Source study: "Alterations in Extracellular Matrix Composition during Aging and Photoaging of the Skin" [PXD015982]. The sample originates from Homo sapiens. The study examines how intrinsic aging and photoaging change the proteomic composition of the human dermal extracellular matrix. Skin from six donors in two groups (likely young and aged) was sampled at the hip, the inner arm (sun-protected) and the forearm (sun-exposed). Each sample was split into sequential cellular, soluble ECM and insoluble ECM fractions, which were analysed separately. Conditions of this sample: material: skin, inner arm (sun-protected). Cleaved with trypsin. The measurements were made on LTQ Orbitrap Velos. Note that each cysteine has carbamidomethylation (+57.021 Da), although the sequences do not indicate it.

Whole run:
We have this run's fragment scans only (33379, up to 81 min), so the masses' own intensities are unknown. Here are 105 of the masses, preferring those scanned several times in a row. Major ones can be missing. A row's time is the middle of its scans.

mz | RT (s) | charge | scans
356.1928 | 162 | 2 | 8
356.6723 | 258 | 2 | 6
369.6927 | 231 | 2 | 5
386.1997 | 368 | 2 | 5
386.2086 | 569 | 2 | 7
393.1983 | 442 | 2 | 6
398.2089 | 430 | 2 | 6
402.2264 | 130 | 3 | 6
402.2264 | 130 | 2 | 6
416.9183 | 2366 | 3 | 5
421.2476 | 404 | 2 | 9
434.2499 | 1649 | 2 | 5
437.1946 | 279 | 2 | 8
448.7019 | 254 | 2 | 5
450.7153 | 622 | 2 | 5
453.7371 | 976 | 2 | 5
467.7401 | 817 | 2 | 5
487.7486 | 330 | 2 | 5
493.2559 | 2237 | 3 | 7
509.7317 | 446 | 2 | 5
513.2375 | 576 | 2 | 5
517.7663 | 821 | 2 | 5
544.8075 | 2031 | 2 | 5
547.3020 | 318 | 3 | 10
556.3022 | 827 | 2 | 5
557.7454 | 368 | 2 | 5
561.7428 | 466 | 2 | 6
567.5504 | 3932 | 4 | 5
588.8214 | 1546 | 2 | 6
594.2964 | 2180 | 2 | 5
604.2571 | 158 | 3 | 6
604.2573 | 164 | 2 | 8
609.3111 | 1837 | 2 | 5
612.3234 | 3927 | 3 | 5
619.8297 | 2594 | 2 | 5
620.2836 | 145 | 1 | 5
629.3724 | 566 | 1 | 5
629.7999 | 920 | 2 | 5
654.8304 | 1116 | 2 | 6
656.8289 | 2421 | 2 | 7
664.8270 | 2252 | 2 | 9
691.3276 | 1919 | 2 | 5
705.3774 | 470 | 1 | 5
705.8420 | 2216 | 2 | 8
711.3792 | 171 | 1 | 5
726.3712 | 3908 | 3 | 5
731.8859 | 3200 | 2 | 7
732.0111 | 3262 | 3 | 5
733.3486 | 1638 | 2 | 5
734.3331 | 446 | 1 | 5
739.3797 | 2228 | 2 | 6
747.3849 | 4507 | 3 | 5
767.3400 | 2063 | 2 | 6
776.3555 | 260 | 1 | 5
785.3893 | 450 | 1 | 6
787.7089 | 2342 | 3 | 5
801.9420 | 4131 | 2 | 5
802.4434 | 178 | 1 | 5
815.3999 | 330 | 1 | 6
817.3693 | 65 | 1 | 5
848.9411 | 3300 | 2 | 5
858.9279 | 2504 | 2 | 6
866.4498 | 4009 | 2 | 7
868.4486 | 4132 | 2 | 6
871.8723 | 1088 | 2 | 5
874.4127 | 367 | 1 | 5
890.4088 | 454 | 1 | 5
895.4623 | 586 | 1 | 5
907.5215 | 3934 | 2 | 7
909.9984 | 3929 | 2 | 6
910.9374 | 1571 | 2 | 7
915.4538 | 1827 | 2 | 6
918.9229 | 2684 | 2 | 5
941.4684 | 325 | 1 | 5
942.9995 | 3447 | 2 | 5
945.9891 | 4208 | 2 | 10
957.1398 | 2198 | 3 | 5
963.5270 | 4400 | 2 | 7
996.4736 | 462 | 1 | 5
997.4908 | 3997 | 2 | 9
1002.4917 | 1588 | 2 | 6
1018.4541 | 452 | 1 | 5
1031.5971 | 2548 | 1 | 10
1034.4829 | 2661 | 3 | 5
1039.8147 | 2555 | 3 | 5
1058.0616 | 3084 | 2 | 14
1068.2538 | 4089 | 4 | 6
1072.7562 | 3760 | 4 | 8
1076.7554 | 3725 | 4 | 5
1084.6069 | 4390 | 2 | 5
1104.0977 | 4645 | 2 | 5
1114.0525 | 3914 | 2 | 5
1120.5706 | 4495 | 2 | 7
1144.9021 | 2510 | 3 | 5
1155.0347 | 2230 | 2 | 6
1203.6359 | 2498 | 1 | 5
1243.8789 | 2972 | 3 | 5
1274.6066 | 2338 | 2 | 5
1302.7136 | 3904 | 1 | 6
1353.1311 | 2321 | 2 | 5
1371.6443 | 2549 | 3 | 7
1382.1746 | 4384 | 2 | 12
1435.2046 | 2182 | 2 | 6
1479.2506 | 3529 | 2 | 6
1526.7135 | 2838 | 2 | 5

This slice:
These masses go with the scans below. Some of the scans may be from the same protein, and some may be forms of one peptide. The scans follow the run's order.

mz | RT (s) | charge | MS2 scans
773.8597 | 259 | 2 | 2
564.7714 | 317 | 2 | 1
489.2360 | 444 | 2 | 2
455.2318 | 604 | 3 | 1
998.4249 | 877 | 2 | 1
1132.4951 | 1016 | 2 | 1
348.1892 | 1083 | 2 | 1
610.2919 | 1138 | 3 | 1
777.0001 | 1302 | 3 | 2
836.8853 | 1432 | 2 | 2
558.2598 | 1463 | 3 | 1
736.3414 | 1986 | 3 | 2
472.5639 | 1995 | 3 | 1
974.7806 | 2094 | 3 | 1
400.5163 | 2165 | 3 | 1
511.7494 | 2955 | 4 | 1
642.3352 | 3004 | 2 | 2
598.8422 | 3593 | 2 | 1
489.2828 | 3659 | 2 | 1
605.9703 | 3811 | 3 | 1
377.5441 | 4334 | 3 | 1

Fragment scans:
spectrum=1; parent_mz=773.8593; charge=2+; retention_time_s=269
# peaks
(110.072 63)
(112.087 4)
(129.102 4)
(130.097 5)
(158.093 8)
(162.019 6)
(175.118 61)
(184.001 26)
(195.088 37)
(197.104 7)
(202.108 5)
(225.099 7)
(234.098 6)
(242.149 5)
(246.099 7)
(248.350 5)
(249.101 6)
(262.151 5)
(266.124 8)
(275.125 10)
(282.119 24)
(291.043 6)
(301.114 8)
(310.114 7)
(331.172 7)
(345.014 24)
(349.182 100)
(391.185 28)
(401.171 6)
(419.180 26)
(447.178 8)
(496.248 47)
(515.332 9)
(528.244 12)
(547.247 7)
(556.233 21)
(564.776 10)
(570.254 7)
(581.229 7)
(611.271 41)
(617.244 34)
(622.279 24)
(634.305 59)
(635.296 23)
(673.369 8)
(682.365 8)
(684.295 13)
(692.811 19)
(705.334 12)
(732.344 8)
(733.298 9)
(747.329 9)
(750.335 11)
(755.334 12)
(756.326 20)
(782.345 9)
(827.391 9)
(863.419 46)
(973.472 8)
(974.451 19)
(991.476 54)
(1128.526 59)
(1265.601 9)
Match: HGSHHQLQSADSSR
Est. probability: 99%
Protein: Filaggrin (FLG, P20930)
Ion assignments: 349.182 [y3]; 110.072 [H immonium]; 175.118 [y1]; 1128.526 [y10]; 991.476 [y9]; 496.248 [y9 2+]; 863.419 [y8]; 195.088 [b2]; 391.185 [a4]; 419.180 [b4]; 622.279 [y6]; 282.119 [b3]; 556.233 [b5]; 974.451 [y9-NH3]; 684.295 [b6]; 528.244 [a5]; 705.334 [y13 2+]; 750.335 [y7]; 564.776 [y10 2+]; 275.125 [internal-HH]; 1265.601 [y11]; 447.178 [y4-NH3]; 973.472 [y9-H2O]; 266.124 [internal-HQ]; 158.093 [y1-NH3]; 331.172 [y3-H2O]; 225.099 [internal-SH]; 197.104 [internal-SH-CO]; 401.171 [b4-H2O]; 242.149 [internal-QL]; 262.151 [y2]; 112.087 [R-NH3 immonium]

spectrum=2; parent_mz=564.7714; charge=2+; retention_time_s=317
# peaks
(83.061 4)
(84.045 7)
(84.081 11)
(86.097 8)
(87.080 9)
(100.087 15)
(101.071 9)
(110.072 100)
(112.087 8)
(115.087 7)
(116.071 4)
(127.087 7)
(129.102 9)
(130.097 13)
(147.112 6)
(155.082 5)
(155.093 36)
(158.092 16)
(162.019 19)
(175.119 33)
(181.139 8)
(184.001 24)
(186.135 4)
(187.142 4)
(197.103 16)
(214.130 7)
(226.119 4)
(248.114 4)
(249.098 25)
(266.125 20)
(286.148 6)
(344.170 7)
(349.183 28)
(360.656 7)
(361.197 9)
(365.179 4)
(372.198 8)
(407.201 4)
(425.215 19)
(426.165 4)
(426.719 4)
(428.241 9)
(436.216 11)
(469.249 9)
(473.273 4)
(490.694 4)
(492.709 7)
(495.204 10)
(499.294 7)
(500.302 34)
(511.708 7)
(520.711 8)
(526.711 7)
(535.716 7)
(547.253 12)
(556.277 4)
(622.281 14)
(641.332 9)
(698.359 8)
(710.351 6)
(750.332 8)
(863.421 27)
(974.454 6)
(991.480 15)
Compared with scan 1, the neutral mass is about 418.18 Da lighter. Shared peaks include that scan's y1, y3, y6, y7, y8 and y9. Shifted by that mass: scan 1's b6 to 266.125 (b2 here).
Match: HQLQSADSSR
Est. probability: 99%
Protein: Filaggrin (FLG, P20930)
Ion assignments: 110.072 [H immonium]; 175.119 [y1]; 349.183 [y3]; 863.421 [y8]; 249.098 [b2-NH3]; 266.125 [b2]; 158.092 [y1-NH3]; 991.480 [y9]; 622.281 [y6]; 101.071 [Q immonium]; 361.197 [b3-H2O]; 112.087 [R-NH3 immonium]; 750.332 [y7]; 86.097 [L/I immonium]; 84.045 [Q-NH3 immonium]; 974.454 [y9-NH3]; 248.114 [b2-H2O]

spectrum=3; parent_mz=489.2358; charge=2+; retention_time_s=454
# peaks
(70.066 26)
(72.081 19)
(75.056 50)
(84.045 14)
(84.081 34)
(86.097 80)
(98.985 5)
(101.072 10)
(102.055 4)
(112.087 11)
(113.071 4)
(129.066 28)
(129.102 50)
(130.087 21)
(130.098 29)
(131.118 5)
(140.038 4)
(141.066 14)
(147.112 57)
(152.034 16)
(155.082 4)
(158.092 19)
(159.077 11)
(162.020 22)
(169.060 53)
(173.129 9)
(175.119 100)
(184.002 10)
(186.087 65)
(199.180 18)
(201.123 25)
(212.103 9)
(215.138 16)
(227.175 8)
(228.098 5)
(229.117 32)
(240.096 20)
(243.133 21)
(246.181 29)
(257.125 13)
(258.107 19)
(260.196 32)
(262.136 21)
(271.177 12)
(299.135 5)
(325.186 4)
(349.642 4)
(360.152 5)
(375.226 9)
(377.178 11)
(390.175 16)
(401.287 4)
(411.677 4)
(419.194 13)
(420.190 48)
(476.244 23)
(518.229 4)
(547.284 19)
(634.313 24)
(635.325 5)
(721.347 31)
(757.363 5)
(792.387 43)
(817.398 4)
Match: GQASSAVSDR
Est. probability: 99%
Protein: Filaggrin (FLG, P20930)
Ion assignments: 175.119 [y1]; 186.087 [b2]; 169.060 [b2-NH3]; 792.387 [y8]; 721.347 [y7]; 634.313 [y6]; 476.244 [y4]; 240.096 [b3-NH3]; 547.284 [y5]; 158.092 [a2]; 72.081 [V immonium]; 84.045 [Q-NH3 immonium]; 257.125 [b3]; 377.178 [y3]; 112.087 [R-NH3 immonium]; 101.072 [Q immonium]; 360.152 [y3-NH3]

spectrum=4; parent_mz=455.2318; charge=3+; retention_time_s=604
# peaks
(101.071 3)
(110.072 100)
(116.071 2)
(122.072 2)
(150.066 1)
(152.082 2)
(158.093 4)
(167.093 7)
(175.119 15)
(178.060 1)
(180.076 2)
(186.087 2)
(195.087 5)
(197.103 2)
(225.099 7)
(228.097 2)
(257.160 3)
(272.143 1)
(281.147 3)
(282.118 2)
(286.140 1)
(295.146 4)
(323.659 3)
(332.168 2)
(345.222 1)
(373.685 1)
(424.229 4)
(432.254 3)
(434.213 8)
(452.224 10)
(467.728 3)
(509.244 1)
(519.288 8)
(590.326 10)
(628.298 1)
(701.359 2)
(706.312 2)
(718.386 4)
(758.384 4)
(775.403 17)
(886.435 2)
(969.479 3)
Match: HSGIGHGQASSAVR
Est. probability: 99%
Protein: Filaggrin (FLG, P20930)
Ion assignments: 110.072 [H immonium]; 775.403 [y8]; 175.119 [y1]; 452.224 [b5]; 590.326 [y6]; 519.288 [y5]; 434.213 [b5-H2O]; 167.093 [internal-GH-CO]; 225.099 [b2]; 195.087 [internal-GH]; 295.146 [b6 2+]; 158.093 [y1-NH3]; 424.229 [a5]; 718.386 [y7]; 758.384 [y8-NH3]; 323.659 [b7 2+]; 101.071 [Q immonium]; 432.254 [y4]; 257.160 [y2-NH3]; 969.479 [y10]; 197.103 [a2]; 186.087 [internal-GQ]; 701.359 [y7-NH3]; 282.118 [b3]; 345.222 [y3]; 286.140 [b6-H2O 2+]; 628.298 [b7-H2O]

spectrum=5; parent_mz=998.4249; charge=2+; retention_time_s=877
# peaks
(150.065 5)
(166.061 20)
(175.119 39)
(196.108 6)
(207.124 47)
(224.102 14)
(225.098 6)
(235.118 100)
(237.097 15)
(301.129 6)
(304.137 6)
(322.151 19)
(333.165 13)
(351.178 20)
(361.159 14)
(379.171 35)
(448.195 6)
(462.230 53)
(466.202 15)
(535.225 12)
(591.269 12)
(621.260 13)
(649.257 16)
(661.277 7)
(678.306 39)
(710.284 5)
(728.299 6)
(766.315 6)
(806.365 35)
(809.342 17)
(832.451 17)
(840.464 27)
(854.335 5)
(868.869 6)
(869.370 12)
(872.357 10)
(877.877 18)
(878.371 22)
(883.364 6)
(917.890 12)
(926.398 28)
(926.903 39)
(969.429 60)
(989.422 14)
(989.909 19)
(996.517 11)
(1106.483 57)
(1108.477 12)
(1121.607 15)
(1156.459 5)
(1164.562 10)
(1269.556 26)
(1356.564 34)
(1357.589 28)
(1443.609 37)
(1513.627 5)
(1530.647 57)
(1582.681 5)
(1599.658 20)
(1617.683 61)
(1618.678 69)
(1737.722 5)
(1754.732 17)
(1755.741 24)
Match: GSPHSSSSYHYQSEGTER
Est. probability: 99%
Protein: Filaggrin (FLG, P20930)
Ion assignments: 235.118 [internal-PH]; 1618.678 [y14 M+1]; 1617.683 [y14]; 969.429 [y8]; 1106.483 [y9]; 1530.647 [y13]; 462.230 [y4]; 207.124 [internal-PH-CO]; 678.306 [y6]; 926.903 [y16 2+ M+1]; 175.119 [y1]; 1443.609 [y12]; 379.171 [b4]; 806.365 [y7]; 1356.564 [y11]; 926.398 [y16 2+]; 1269.556 [y10]; 1755.741 [y15 M+1]; 878.371 [y15 2+ M+1]; 1599.658 [y14-H2O]; 351.178 [a4]; 322.151 [internal-SPH]; 989.909 [p-NH3 2+]; 877.877 [y15 2+]; 1754.732 [y15]; 809.342 [y14 2+]; 466.202 [b5]; 361.159 [b4-H2O]; 989.422 [p-H2O 2+]; 224.102 [b3-H2O]; 869.370 [y15-NH3 2+]; 535.225 [b6-H2O]; 591.269 [y5]; 917.890 [y16-NH3 2+]; 872.357 [b9-H2O]; 661.277 [y6-NH3]; 225.098 [internal-HS]; 448.195 [b5-H2O]; 868.869 [y15-H2O 2+]; 301.129 [internal-YH]; 1513.627 [y13-NH3]; 1737.722 [y15-NH3]

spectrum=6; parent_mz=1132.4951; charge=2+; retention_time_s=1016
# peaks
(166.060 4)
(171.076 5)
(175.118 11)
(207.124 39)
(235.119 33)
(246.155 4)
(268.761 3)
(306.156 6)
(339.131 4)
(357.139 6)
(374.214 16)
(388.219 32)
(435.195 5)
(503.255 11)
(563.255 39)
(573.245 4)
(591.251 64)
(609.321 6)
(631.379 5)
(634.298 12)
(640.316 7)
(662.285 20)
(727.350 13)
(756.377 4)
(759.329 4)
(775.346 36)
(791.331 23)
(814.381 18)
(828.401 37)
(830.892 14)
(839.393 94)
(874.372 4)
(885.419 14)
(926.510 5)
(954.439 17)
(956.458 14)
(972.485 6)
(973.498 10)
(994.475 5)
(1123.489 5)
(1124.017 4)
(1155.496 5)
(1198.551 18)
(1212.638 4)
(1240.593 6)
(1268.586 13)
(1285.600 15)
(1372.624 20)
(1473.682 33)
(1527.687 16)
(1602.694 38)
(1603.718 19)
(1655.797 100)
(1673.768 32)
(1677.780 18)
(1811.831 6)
Match: [Gln->pyro-Glu]-QSGTPHAETSSGGQAASSHEQAR
Est. probability: 99%
Protein: Filaggrin (FLG, P20930)
Ion assignments: 591.251 [b6]; 563.255 [a6]; 207.124 [internal-PH-CO]; 1602.694 [y16]; 235.119 [internal-PH]; 1473.682 [y15]; 1673.768 [y17]; 791.331 [b8]; 662.285 [b7]; 1372.624 [y14]; 1198.551 [y12]; 814.381 [y7]; 954.439 [y19 2+]; 374.214 [y3]; 1285.600 [y13]; 885.419 [y8]; 956.458 [y9]; 727.350 [y6]; 1268.586 [y13-NH3]; 634.298 [y13-H2O 2+]; 175.118 [y1]; 503.255 [y4]; 640.316 [y5]; 357.139 [b4]; 306.156 [internal-PHA]; 171.076 [a2]; 1123.489 [p-H2O 2+]; 435.195 [internal-PHAE]; 874.372 [b9-H2O]; 246.155 [y2]; 573.245 [b6-H2O]; 339.131 [b4-H2O]

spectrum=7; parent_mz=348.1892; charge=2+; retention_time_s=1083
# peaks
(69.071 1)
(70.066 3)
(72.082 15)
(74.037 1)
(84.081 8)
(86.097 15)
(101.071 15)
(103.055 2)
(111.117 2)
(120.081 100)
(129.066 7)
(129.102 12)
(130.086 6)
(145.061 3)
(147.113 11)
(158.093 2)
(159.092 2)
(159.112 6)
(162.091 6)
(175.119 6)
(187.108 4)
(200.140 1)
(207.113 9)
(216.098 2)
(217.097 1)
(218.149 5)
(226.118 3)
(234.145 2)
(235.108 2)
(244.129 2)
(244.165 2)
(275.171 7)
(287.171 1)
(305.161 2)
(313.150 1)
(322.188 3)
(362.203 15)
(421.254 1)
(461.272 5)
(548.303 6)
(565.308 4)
Match: FSVSGAK
Est. probability: 99%
Protein: Neuroblast differentiation-associated protein AHNAK (AHNAK, Q09666)
Ion assignments: 120.081 [F immonium]; 101.071 [internal-GA-CO]; 72.082 [V immonium]; 362.203 [y4]; 129.102 [y1-H2O]; 147.113 [y1]; 207.113 [a2]; 84.081 [K-NH3 immonium]; 129.066 [internal-GA]; 275.171 [y3]; 159.112 [internal-SV-CO]; 548.303 [y6]; 130.086 [y1-NH3]; 218.149 [y2]; 461.272 [y5]; 187.108 [internal-SV]; 226.118 [internal-VSG-H2O]; 145.061 [internal-SG]; 244.129 [internal-VSG]; 235.108 [b2]; 216.098 [internal-SGA]; 217.097 [b2-H2O]; 200.140 [y2-H2O]

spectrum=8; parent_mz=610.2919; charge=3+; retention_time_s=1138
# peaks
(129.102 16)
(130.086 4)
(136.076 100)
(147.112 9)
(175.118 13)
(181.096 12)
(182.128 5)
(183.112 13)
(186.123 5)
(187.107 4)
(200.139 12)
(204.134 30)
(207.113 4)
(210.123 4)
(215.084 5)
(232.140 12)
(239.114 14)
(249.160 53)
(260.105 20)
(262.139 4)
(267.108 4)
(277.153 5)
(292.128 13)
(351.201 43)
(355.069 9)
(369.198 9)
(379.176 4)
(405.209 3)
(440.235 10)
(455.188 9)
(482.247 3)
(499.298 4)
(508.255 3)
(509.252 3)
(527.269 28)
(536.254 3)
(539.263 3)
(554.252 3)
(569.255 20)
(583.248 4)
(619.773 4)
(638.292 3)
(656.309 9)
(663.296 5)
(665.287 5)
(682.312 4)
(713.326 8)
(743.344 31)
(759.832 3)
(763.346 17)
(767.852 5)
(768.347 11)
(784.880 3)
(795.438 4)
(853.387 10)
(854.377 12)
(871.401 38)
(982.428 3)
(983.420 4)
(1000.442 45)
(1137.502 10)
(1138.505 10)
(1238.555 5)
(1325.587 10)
Match: IYQVSTHEQSESAHGR
Est. probability: 50%
Runners-up: LYQVSTHEQSESAHGR (confidence 50%)
I/L variants: identical fragment masses.
Protein: Filaggrin (FLG, P20930)
Ion assignments under the best match: 136.076 [Y immonium]; 249.160 [a2]; 1000.442 [y9]; 871.401 [y8]; 743.344 [y7]; 527.269 [y5]; 569.255 [y10 2+]; 239.114 [internal-TH]; 175.118 [y1]; 292.128 [internal-YQ]; 854.377 [y8-NH3]; 232.140 [y2]; 768.347 [y14-NH3 2+]; 1325.587 [y12]; 440.235 [y4]; 1138.505 [y10 M+1]; 853.387 [y8-H2O]; 1137.502 [y10]; 369.198 [y3]; 656.309 [y6]; 455.188 [internal-STHE]; 767.852 [y14-H2O 2+]; 277.153 [b2]; 663.296 [y12 2+]; 1238.555 [y11]; 983.420 [y9-NH3]; 267.108 [internal-HE]; 619.773 [y11 2+]; 187.107 [internal-VS]; 405.209 [b3]; 982.428 [y9-H2O]; 509.252 [y5-H2O]; 638.292 [y6-H2O]

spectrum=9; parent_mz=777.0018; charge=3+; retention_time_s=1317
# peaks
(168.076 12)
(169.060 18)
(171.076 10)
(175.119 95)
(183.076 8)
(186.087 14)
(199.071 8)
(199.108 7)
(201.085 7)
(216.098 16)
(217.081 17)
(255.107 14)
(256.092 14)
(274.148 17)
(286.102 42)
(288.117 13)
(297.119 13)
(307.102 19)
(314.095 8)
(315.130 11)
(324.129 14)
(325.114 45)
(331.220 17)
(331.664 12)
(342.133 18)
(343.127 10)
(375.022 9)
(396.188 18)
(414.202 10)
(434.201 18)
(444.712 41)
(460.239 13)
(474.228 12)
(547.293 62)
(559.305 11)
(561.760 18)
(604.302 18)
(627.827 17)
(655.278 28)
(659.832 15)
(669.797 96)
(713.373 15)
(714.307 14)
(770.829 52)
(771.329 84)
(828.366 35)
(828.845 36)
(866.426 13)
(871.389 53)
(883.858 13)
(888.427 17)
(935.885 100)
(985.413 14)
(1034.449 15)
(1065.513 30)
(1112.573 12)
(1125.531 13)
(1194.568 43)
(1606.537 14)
Match: QGSSVSQDSDSEAYPEDSERR
Est. probability: 90%
Protein: Filaggrin (FLG, P20930)
Ion assignments: 935.885 [y16 2+]; 669.797 [y11 2+]; 175.119 [y1]; 771.329 [p-NH3 3+]; 547.293 [y4]; 871.389 [y7-NH3]; 770.829 [y13 2+]; 444.712 [y7 2+]; 169.060 [b2-NH3]; 396.188 [y6 2+]; 561.760 [y9 2+]; 274.148 [y4 2+]; 888.427 [y7]; 331.220 [y2]; 217.081 [internal-SE]; 216.098 [internal-SQ]; 1034.449 [y8-NH3]; 255.107 [b3-H2O]; 985.413 [y17 2+]; 186.087 [b2]; 714.307 [internal-PEDSER]; 256.092 [b3-NH3]; 883.858 [y15-NH3 2+]; 288.117 [internal-SEA]; 331.664 [y5 2+]; 168.076 [b2-H2O]; 343.127 [b4-NH3]; 183.076 [internal-EA-H2O]; 199.071 [internal-SE-H2O]; 201.085 [internal-EA]

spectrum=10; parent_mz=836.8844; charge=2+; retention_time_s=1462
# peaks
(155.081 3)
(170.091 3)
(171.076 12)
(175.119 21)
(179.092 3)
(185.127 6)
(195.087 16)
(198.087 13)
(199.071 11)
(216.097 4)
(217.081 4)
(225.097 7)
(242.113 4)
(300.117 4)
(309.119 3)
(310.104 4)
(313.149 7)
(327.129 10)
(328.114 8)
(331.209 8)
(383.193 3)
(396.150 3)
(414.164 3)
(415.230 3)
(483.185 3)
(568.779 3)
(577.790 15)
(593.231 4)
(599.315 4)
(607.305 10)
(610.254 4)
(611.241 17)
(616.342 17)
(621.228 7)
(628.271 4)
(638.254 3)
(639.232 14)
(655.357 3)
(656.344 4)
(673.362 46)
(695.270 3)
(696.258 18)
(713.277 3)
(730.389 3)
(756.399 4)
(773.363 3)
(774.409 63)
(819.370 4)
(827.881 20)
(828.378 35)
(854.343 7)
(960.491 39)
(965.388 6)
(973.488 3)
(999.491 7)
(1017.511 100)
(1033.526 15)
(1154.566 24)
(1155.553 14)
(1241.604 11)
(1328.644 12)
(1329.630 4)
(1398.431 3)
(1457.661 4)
Match: QSESSHGWTGPSTGVR
Est. probability: 99%
Protein: Filaggrin (FLG, P20930)
Ion assignments: 1017.511 [y10]; 774.409 [y8]; 673.362 [y7]; 960.491 [y9]; 828.378 [p-NH3 2+]; 1154.566 [y11]; 175.119 [y1]; 827.881 [p-H2O 2+]; 696.258 [b7-NH3]; 616.342 [y6]; 195.087 [internal-HG]; 577.790 [y11 2+]; 639.232 [b6-NH3]; 198.087 [b2-H2O]; 1328.644 [y13]; 1241.604 [y12]; 199.071 [b2-NH3]; 327.129 [b3-H2O]; 331.209 [y3]; 328.114 [b3-NH3]; 225.097 [internal-SH]; 999.491 [y10-H2O]; 216.097 [b2]; 1457.661 [y14]; 242.113 [internal-GPS]; 599.315 [y6-NH3]; 217.081 [internal-SE]; 756.399 [y8-H2O]; 638.254 [b6-H2O]; 655.357 [y7-H2O]; 415.230 [y4-NH3]; 568.779 [y11-H2O 2+]; 695.270 [b7-H2O]; 155.081 [internal-GP]; 414.164 [b4-H2O]; 713.277 [b7]

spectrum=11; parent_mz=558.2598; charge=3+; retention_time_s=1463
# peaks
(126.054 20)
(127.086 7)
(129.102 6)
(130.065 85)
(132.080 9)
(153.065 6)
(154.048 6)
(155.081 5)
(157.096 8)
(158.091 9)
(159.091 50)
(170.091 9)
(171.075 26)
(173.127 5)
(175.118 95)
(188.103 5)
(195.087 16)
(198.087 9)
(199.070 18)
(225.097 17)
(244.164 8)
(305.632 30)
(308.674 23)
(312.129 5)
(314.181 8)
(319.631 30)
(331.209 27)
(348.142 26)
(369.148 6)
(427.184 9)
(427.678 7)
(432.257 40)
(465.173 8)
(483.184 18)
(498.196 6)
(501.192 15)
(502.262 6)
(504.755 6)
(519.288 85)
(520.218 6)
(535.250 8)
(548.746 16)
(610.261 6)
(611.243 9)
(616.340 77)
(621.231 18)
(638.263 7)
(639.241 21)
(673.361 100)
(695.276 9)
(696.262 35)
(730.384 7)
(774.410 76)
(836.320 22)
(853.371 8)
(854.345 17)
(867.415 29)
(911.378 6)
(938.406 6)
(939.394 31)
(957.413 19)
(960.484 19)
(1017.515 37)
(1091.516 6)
The same neutral mass as scan 10, at another charge and at about the same time. Recurring here: that scan's y1, y3, y6, y7, y8, y9 and y10.
Match: QSESSHGWTGPSTGVR
Est. probability: 99%
Protein: Filaggrin (FLG, P20930)
Ion assignments: 673.361 [y7]; 175.118 [y1]; 519.288 [y5]; 616.340 [y6]; 774.410 [y8]; 159.091 [W immonium]; 432.257 [y4]; 1017.515 [y10]; 696.262 [b7-NH3]; 319.631 [b6-H2O 2+]; 331.209 [y3]; 348.142 [b7-H2O 2+]; 308.674 [y6 2+]; 639.241 [b6-NH3]; 960.484 [y9]; 199.070 [b2-NH3]; 225.097 [internal-SH]; 195.087 [internal-HG]; 501.192 [b5-H2O]; 158.091 [y1-NH3]; 695.276 [b7-H2O]; 198.087 [b2-H2O]; 157.096 [internal-GV]; 314.181 [y3-NH3]; 127.086 [internal-GP-CO]; 129.102 [internal-GV-CO]; 502.262 [y5-NH3]; 520.218 [b10-H2O 2+]; 369.148 [internal-SSHG]; 155.081 [internal-GP]; 188.103 [a2]; 312.129 [internal-SSH]

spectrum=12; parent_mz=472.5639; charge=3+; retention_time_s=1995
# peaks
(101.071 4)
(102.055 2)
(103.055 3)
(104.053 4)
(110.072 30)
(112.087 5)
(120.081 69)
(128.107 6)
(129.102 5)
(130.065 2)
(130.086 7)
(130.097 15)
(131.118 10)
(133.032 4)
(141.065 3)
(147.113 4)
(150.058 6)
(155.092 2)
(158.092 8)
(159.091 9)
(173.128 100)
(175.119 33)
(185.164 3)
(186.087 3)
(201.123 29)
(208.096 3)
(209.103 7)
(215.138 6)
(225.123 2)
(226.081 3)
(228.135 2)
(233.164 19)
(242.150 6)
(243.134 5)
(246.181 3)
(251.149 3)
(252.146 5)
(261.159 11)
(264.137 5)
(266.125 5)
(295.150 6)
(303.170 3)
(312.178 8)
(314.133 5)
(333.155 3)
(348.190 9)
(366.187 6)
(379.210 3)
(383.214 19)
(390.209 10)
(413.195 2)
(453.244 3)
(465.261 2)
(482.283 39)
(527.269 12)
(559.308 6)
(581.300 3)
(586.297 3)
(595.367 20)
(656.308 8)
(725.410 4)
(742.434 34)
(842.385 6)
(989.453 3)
Match: LQNAFWEHGASR
Est. probability: 99%
Protein: RelA-associated inhibitor (PPP1R13L, Q8WUF5)
Ion assignments: 120.081 [F immonium]; 175.119 [y1]; 110.072 [H immonium]; 527.269 [y5]; 390.209 [y4]; 159.091 [W immonium]; 656.308 [y6]; 158.092 [y1-NH3]; 242.150 [b2]; 842.385 [y7]; 264.137 [y5 2+]; 266.125 [internal-HGA]; 112.087 [R-NH3 immonium]; 101.071 [Q immonium]; 989.453 [y8]; 333.155 [internal-NAF]; 225.123 [b2-NH3]; 102.055 [E immonium]
Looks chimeric with: SIFLVAHR/2 at m/z 471.78, with 201.123 [b2]; 312.178 [y2]; 348.190 [b3]; 383.214 [y3]; 482.283 [y4]; 595.367 [y5]; 742.434 [y6]

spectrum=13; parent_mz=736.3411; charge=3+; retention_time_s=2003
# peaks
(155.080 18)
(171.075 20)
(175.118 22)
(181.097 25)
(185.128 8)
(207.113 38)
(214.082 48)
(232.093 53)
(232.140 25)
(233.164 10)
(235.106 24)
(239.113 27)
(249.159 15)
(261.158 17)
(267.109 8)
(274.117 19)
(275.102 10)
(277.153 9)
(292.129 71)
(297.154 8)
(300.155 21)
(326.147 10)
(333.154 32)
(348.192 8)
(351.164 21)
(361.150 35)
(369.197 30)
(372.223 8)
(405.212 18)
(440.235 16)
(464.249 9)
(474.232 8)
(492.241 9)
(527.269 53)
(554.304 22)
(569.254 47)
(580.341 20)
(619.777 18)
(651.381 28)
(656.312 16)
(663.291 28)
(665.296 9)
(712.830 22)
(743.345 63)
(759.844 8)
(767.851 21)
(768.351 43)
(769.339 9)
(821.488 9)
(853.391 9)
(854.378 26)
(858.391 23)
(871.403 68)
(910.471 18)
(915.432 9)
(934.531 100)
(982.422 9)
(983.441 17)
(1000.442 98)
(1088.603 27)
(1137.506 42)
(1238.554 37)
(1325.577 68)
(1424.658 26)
Match: SGSFIYQVSTHEQSESAHGR
Est. probability: 50%
Runners-up: SGSFLYQVSTHEQSESAHGR (confidence 50%)
I/L variants: identical fragment masses.
Protein: Filaggrin (FLG, P20930)
Ion assignments under the best match: 1000.442 [y9]; 292.129 [internal-YQ]; 871.403 [y8]; 1325.577 [y12]; 743.345 [y7]; 232.093 [b3]; 527.269 [y5]; 214.082 [b3-H2O]; 569.254 [y10 2+]; 768.351 [y14-NH3 2+]; 1137.506 [y10]; 207.113 [internal-SF-CO]; 1238.554 [y11]; 361.150 [b4-H2O]; 369.197 [y3]; 663.291 [y12 2+]; 239.113 [internal-TH]; 854.378 [y8-NH3]; 1424.658 [y13]; 232.140 [y2]; 235.106 [internal-SF]; 858.391 [y15 2+]; 712.830 [y13 2+]; 175.118 [y1]; 767.851 [b14-NH3 2+]; 405.212 [internal-IYQ]; 619.777 [y11 2+]; 261.158 [internal-FI]; 656.312 [y6]; 440.235 [y4]; 249.159 [internal-IY-CO]; 233.164 [internal-FI-CO]; 326.147 [internal-STH]; 982.422 [y9-H2O]; 492.241 [b5]; 464.249 [a5]; 853.391 [y8-H2O]; 277.153 [internal-IY]; 474.232 [b5-H2O]; 267.109 [internal-HE]; 348.192 [internal-SFI]

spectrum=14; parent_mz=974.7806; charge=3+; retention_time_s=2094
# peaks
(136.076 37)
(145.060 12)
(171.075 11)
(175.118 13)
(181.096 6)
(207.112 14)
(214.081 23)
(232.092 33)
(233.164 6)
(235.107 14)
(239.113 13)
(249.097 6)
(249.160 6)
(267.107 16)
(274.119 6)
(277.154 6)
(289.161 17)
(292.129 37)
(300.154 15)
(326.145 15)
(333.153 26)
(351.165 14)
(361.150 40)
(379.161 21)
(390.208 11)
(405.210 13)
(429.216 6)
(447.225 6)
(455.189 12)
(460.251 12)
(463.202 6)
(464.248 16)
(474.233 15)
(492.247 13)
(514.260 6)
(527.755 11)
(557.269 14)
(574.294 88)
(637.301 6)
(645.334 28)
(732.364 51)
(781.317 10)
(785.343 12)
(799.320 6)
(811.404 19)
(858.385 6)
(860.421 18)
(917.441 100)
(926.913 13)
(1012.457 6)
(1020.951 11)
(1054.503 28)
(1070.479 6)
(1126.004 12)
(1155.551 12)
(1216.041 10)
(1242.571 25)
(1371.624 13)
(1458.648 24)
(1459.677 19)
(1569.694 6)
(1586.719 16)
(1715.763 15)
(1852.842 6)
Match: SGSFLYQVSTHEQSESTHGQSAPSTGGR
Est. probability: 99%
Protein: Filaggrin (FLG, P20930)
Ion assignments: 917.441 [y10]; 574.294 [y6]; 732.364 [y8]; 361.150 [b4-H2O]; 292.129 [internal-YQ]; 136.076 [Y immonium]; 232.092 [b3]; 645.334 [y7]; 1054.503 [y11]; 1242.571 [y13]; 1458.648 [y15]; 214.081 [b3-H2O]; 379.161 [b4]; 860.421 [y9]; 289.161 [y3]; 1586.719 [y16]; 464.248 [a5]; 267.107 [internal-HE]; 474.233 [b5-H2O]; 326.145 [internal-STH]; 1715.763 [y17]; 557.269 [y6-NH3]; 351.165 [a4]; 207.112 [internal-SF-CO]; 235.107 [internal-SF]; 175.118 [y1]; 926.913 [y18 2+]; 405.210 [internal-LYQ]; 492.247 [b5]; 239.113 [internal-TH]; 1371.624 [y14]; 1155.551 [y12]; 1126.004 [y22-NH3 2+]; 455.189 [internal-STHE]; 145.060 [b2]; 785.343 [y16-NH3 2+]; 390.208 [y4]; 1020.951 [y20 2+]; 527.755 [y11 2+]; 1216.041 [y23 2+]; 858.385 [y17 2+]; 249.160 [internal-LY-CO]; 1569.694 [y16-NH3]; 277.154 [internal-LY]; 1070.479 [y21 2+]; 637.301 [b6-H2O]; 249.097 [internal-HE-H2O]; 1852.842 [y18]

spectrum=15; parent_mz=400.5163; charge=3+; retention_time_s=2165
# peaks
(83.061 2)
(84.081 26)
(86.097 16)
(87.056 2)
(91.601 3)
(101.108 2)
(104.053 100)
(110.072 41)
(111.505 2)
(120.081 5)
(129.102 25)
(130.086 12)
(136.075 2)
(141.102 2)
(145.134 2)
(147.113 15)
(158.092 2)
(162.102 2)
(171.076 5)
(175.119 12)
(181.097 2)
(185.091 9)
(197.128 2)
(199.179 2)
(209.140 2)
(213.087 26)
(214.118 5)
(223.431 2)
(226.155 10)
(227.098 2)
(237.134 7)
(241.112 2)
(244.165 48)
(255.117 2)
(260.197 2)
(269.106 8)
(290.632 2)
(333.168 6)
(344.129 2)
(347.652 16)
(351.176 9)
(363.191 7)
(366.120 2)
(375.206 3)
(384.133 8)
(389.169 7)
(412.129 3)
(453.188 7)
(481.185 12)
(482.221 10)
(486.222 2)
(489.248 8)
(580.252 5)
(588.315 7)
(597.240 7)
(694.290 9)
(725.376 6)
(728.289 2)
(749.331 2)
Match: MPDMHVNMPK
Est. probability: 99%
Protein: Neuroblast differentiation-associated protein AHNAK (AHNAK, Q09666)
Ion assignments: 104.053 [M immonium]; 244.165 [y2]; 110.072 [H immonium]; 84.081 [K-NH3 immonium]; 213.087 [internal-PD]; 129.102 [y1-H2O]; 147.113 [y1]; 130.086 [y1-NH3]; 481.185 [internal-PDMH]; 482.221 [internal-MHVN]; 226.155 [y2-H2O]; 185.091 [internal-PD-CO]; 351.176 [internal-HVN]; 384.133 [internal-DMH]; 489.248 [y4]; 269.106 [internal-MH]; 237.134 [internal-HV]; 588.315 [y5]; 363.191 [y6 2+]; 725.376 [y6]; 214.118 [internal-VN]; 580.252 [internal-PDMHV]; 375.206 [y3]; 209.140 [internal-HV-CO]; 344.129 [b3]; 101.108 [K immonium]; 486.222 [y8 2+]; 241.112 [internal-MH-CO]; 87.056 [N immonium]

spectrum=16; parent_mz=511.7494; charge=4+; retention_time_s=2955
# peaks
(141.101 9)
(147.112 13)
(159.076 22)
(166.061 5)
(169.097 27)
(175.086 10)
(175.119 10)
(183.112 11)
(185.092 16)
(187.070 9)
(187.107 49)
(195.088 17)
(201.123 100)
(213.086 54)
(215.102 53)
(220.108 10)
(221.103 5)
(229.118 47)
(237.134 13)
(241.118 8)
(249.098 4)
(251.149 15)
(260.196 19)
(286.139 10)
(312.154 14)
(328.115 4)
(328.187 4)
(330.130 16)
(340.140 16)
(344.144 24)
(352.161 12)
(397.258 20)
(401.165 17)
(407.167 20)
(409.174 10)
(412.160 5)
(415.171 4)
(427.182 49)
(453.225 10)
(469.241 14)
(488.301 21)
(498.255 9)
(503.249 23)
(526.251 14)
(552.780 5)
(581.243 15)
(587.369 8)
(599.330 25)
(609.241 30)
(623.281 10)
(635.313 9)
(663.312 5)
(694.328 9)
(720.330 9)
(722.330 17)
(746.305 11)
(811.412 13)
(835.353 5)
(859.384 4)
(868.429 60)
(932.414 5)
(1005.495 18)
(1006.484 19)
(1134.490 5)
Match: VDIDAPDVDVHGPDW[Oxidation]HLK
Est. probability: 70%
Protein: Neuroblast differentiation-associated protein AHNAK (AHNAK, Q09666), if the peptide is right
Ion assignments: 868.429 [y7]; 215.102 [b2]; 187.107 [a2]; 427.182 [internal-PDVD]; 599.330 [y4]; 344.144 [internal-DID]; 503.249 [y8 2+]; 407.167 [internal-HGPD]; 397.258 [y3]; 260.196 [y2]; 1005.495 [y8]; 330.130 [internal-DVD]; 312.154 [internal-PDV]; 526.251 [internal-PDVDV]; 147.112 [y1]; 811.412 [y6]; 352.161 [internal-DVH]; 453.225 [internal-W[Oxidation]HL]; 663.312 [internal-PDVDVH]; 552.780 [y9 2+]; 328.187 [b3]

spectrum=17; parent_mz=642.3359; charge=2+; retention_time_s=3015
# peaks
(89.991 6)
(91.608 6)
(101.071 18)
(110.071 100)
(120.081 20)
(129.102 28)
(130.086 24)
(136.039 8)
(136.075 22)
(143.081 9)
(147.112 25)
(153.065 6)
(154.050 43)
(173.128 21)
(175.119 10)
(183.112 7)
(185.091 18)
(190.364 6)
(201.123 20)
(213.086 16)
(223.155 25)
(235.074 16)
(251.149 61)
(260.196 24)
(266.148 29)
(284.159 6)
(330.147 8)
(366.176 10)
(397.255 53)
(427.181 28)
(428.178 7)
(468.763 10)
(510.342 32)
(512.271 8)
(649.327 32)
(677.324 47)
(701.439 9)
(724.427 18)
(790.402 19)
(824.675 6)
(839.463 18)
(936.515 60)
Match: ISM[Oxidation]PDVDLHLK
Est. probability: 99%
Protein: Neuroblast differentiation-associated protein AHNAK (AHNAK, Q09666)
Ion assignments: 110.071 [H immonium]; 251.149 [internal-LH]; 936.515 [y8]; 397.255 [y3]; 677.324 [internal-PDVDLH]; 510.342 [y4]; 129.102 [y1-H2O]; 427.181 [internal-PDVD]; 147.112 [y1]; 223.155 [internal-LH-CO]; 130.086 [y1-NH3]; 260.196 [y2]; 173.128 [a2]; 201.123 [b2]; 724.427 [y6]; 185.091 [internal-PD-CO]; 839.463 [y7]; 235.074 [internal-SM[Oxidation]]; 213.086 [internal-PD]; 468.763 [y8 2+]; 366.176 [internal-DLH]; 330.147 [b3-H2O]; 183.112 [b2-H2O]; 284.159 [b3-CH4SO]

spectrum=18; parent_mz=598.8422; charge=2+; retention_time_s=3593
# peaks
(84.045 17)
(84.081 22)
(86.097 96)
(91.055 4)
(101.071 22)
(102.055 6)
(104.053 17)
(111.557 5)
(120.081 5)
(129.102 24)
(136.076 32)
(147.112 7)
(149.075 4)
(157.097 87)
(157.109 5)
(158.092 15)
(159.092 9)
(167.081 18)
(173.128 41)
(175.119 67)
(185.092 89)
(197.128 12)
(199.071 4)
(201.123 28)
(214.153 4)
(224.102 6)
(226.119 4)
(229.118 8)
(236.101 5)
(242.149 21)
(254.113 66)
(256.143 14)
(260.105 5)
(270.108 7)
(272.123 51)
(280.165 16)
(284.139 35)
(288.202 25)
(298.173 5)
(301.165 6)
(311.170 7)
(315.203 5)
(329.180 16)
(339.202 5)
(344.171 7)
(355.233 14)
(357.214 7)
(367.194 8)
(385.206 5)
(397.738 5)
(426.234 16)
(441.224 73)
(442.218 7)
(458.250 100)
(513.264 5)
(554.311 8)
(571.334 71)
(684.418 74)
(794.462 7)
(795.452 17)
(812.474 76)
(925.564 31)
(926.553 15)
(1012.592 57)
Match: SPSLQLLPWR
Est. probability: 99%
Protein: RelA-associated inhibitor (PPP1R13L, Q8WUF5)
Ion assignments: 458.250 [y3]; 86.097 [L/I immonium]; 185.092 [b2]; 157.097 [a2]; 812.474 [y6]; 684.418 [y5]; 441.224 [y3-NH3]; 571.334 [y4]; 175.119 [y1]; 254.113 [b3-H2O]; 1012.592 [y8]; 272.123 [b3]; 173.128 [internal-SL-CO]; 284.139 [internal-PW]; 925.564 [y7]; 201.123 [internal-SL]; 101.071 [Q immonium]; 242.149 [internal-LQ]; 167.081 [b2-H2O]; 84.045 [Q-NH3 immonium]; 795.452 [y6-NH3]; 426.234 [internal-PSLQ]; 329.180 [internal-SLQ]; 280.165 [internal-PSL-H2O]; 158.092 [y1-NH3]; 355.233 [internal-LQL]; 256.143 [internal-PW-CO]; 159.092 [W immonium]; 367.194 [b4-H2O]; 554.311 [y4-NH3]; 344.171 [y2-NH3]; 357.214 [a4]; 311.170 [internal-SLQ-H2O]; 513.264 [b5]; 157.109 [y1-H2O]; 298.173 [internal-PSL]; 385.206 [b4]; 214.153 [internal-LQ-CO]

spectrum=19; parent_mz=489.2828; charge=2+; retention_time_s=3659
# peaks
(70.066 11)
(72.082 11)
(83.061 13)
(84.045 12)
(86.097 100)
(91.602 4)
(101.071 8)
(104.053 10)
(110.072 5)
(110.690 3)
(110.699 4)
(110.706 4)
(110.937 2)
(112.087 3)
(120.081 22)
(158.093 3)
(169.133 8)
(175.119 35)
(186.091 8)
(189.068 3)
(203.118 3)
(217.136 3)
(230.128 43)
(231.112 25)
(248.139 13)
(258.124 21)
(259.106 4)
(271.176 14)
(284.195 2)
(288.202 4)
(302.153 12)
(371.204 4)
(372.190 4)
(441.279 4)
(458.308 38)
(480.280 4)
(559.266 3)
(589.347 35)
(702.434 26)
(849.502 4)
Match: QFLMGLLR
Est. probability: 99%
Protein: Matrilin-4 (MATN4, O95460)
Ion assignments: 86.097 [L/I immonium]; 458.308 [y4]; 589.347 [y5]; 175.119 [y1]; 702.434 [y6]; 120.081 [F immonium]; 258.124 [b2-H2O]; 271.176 [y2-NH3]; 248.139 [a2]; 302.153 [internal-LMG]; 84.045 [Q-NH3 immonium]; 104.053 [M immonium]; 101.071 [a1]; 288.202 [y2]; 849.502 [y7]; 371.204 [b3-H2O]; 372.190 [b3-NH3]; 441.279 [y4-NH3]; 259.106 [b2-NH3]; 480.280 [p-H2O 2+]; 158.093 [y1-NH3]; 189.068 [internal-MG]; 559.266 [b5-H2O]; 112.087 [R-NH3 immonium]; 284.195 [internal-GLL]

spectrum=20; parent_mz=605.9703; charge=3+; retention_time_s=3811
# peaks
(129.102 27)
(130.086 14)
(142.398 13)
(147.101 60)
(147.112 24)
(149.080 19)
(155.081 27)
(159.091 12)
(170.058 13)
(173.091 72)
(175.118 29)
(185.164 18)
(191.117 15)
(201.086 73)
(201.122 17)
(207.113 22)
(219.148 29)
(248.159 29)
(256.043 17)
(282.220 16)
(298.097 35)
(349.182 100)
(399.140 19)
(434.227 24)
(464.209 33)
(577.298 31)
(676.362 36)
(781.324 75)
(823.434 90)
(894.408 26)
Match: CHTGPLDLVFVIDSSR
Est. probability: 99%
Protein: Matrilin-4 (MATN4, O95460)
Ion assignments: 349.182 [y3]; 823.434 [y7]; 781.324 [b7]; 676.362 [y6]; 298.097 [b2]; 464.209 [y4]; 577.298 [y5]; 175.118 [y1]; 155.081 [internal-GP]; 894.408 [b8]; 399.140 [b3]

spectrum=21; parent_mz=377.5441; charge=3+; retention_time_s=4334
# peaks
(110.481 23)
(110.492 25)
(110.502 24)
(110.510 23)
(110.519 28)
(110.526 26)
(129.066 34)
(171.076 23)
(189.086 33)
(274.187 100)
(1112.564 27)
Match: QKGAETELVR
Est. probability: 40%
Protein: 28S rRNA (cytosine(4447)-C(5))-methyltransferase (NOP2, P46087), if the peptide is right
Ion assignments: 274.187 [y2]

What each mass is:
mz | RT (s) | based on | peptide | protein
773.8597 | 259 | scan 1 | HGSHHQLQSADSSR | FLG
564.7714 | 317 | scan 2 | HQLQSADSSR | FLG
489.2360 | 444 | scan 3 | GQASSAVSDR | FLG
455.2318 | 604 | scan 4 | HSGIGHGQASSAVR | FLG
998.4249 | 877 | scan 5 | GSPHSSSSYHYQSEGTER | FLG
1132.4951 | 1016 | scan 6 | [Gln->pyro-Glu]-QSGTPHAETSSGGQAASSHEQAR | FLG
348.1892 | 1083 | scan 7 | FSVSGAK | AHNAK
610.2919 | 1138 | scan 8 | IYQVSTHEQSESAHGR (I or L uncertain) | FLG
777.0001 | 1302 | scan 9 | QGSSVSQDSDSEAYPEDSERR | FLG
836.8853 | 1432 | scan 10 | QSESSHGWTGPSTGVR | FLG
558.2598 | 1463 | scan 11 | QSESSHGWTGPSTGVR | FLG
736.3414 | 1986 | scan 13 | SGSFIYQVSTHEQSESAHGR (I or L uncertain) | FLG
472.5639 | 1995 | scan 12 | LQNAFWEHGASR | PPP1R13L
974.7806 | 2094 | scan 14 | SGSFLYQVSTHEQSESTHGQSAPSTGGR | FLG
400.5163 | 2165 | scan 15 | MPDMHVNMPK | AHNAK
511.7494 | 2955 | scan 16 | VDIDAPDVDVHGPDW[Oxidation]HLK (uncertain) | AHNAK, if the peptide is right
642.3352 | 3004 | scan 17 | ISM[Oxidation]PDVDLHLK | AHNAK
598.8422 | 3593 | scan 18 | SPSLQLLPWR | PPP1R13L
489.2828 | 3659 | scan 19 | QFLMGLLR | MATN4
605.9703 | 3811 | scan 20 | CHTGPLDLVFVIDSSR | MATN4
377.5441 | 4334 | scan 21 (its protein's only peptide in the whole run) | QKGAETELVR (only a guess) | NOP2, if the peptide is right (rests on one peptide)

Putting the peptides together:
- Scans 1, 2, 3, 4, 5, 6, 8, 9, 10, 11, 13 and 14: 11 peptides of Filaggrin (FLG, P20930). These scans cover residues 403-412, 712-721, 802-817, 1004-1026, 1114-1133, 2005-2032, 2087-2114, 3859-3879 and 3948-3965 of its 4061 residues.
- Scans 7, 15 and 17: 3 peptides of Neuroblast differentiation-associated protein AHNAK (AHNAK, Q09666). These scans cover residues 439-445, 818-828 and 3283-3292 of its 5890 residues. Scan 16 may belong here too.
- Scans 12 and 18: 2 peptides of RelA-associated inhibitor (PPP1R13L, Q8WUF5). These scans cover residues 280-289 and 378-389 of its 828 residues.
- Scans 19 and 20: 2 peptides of Matrilin-4 (MATN4, O95460). These scans cover residues 28-43 and 55-62 of its 622 residues.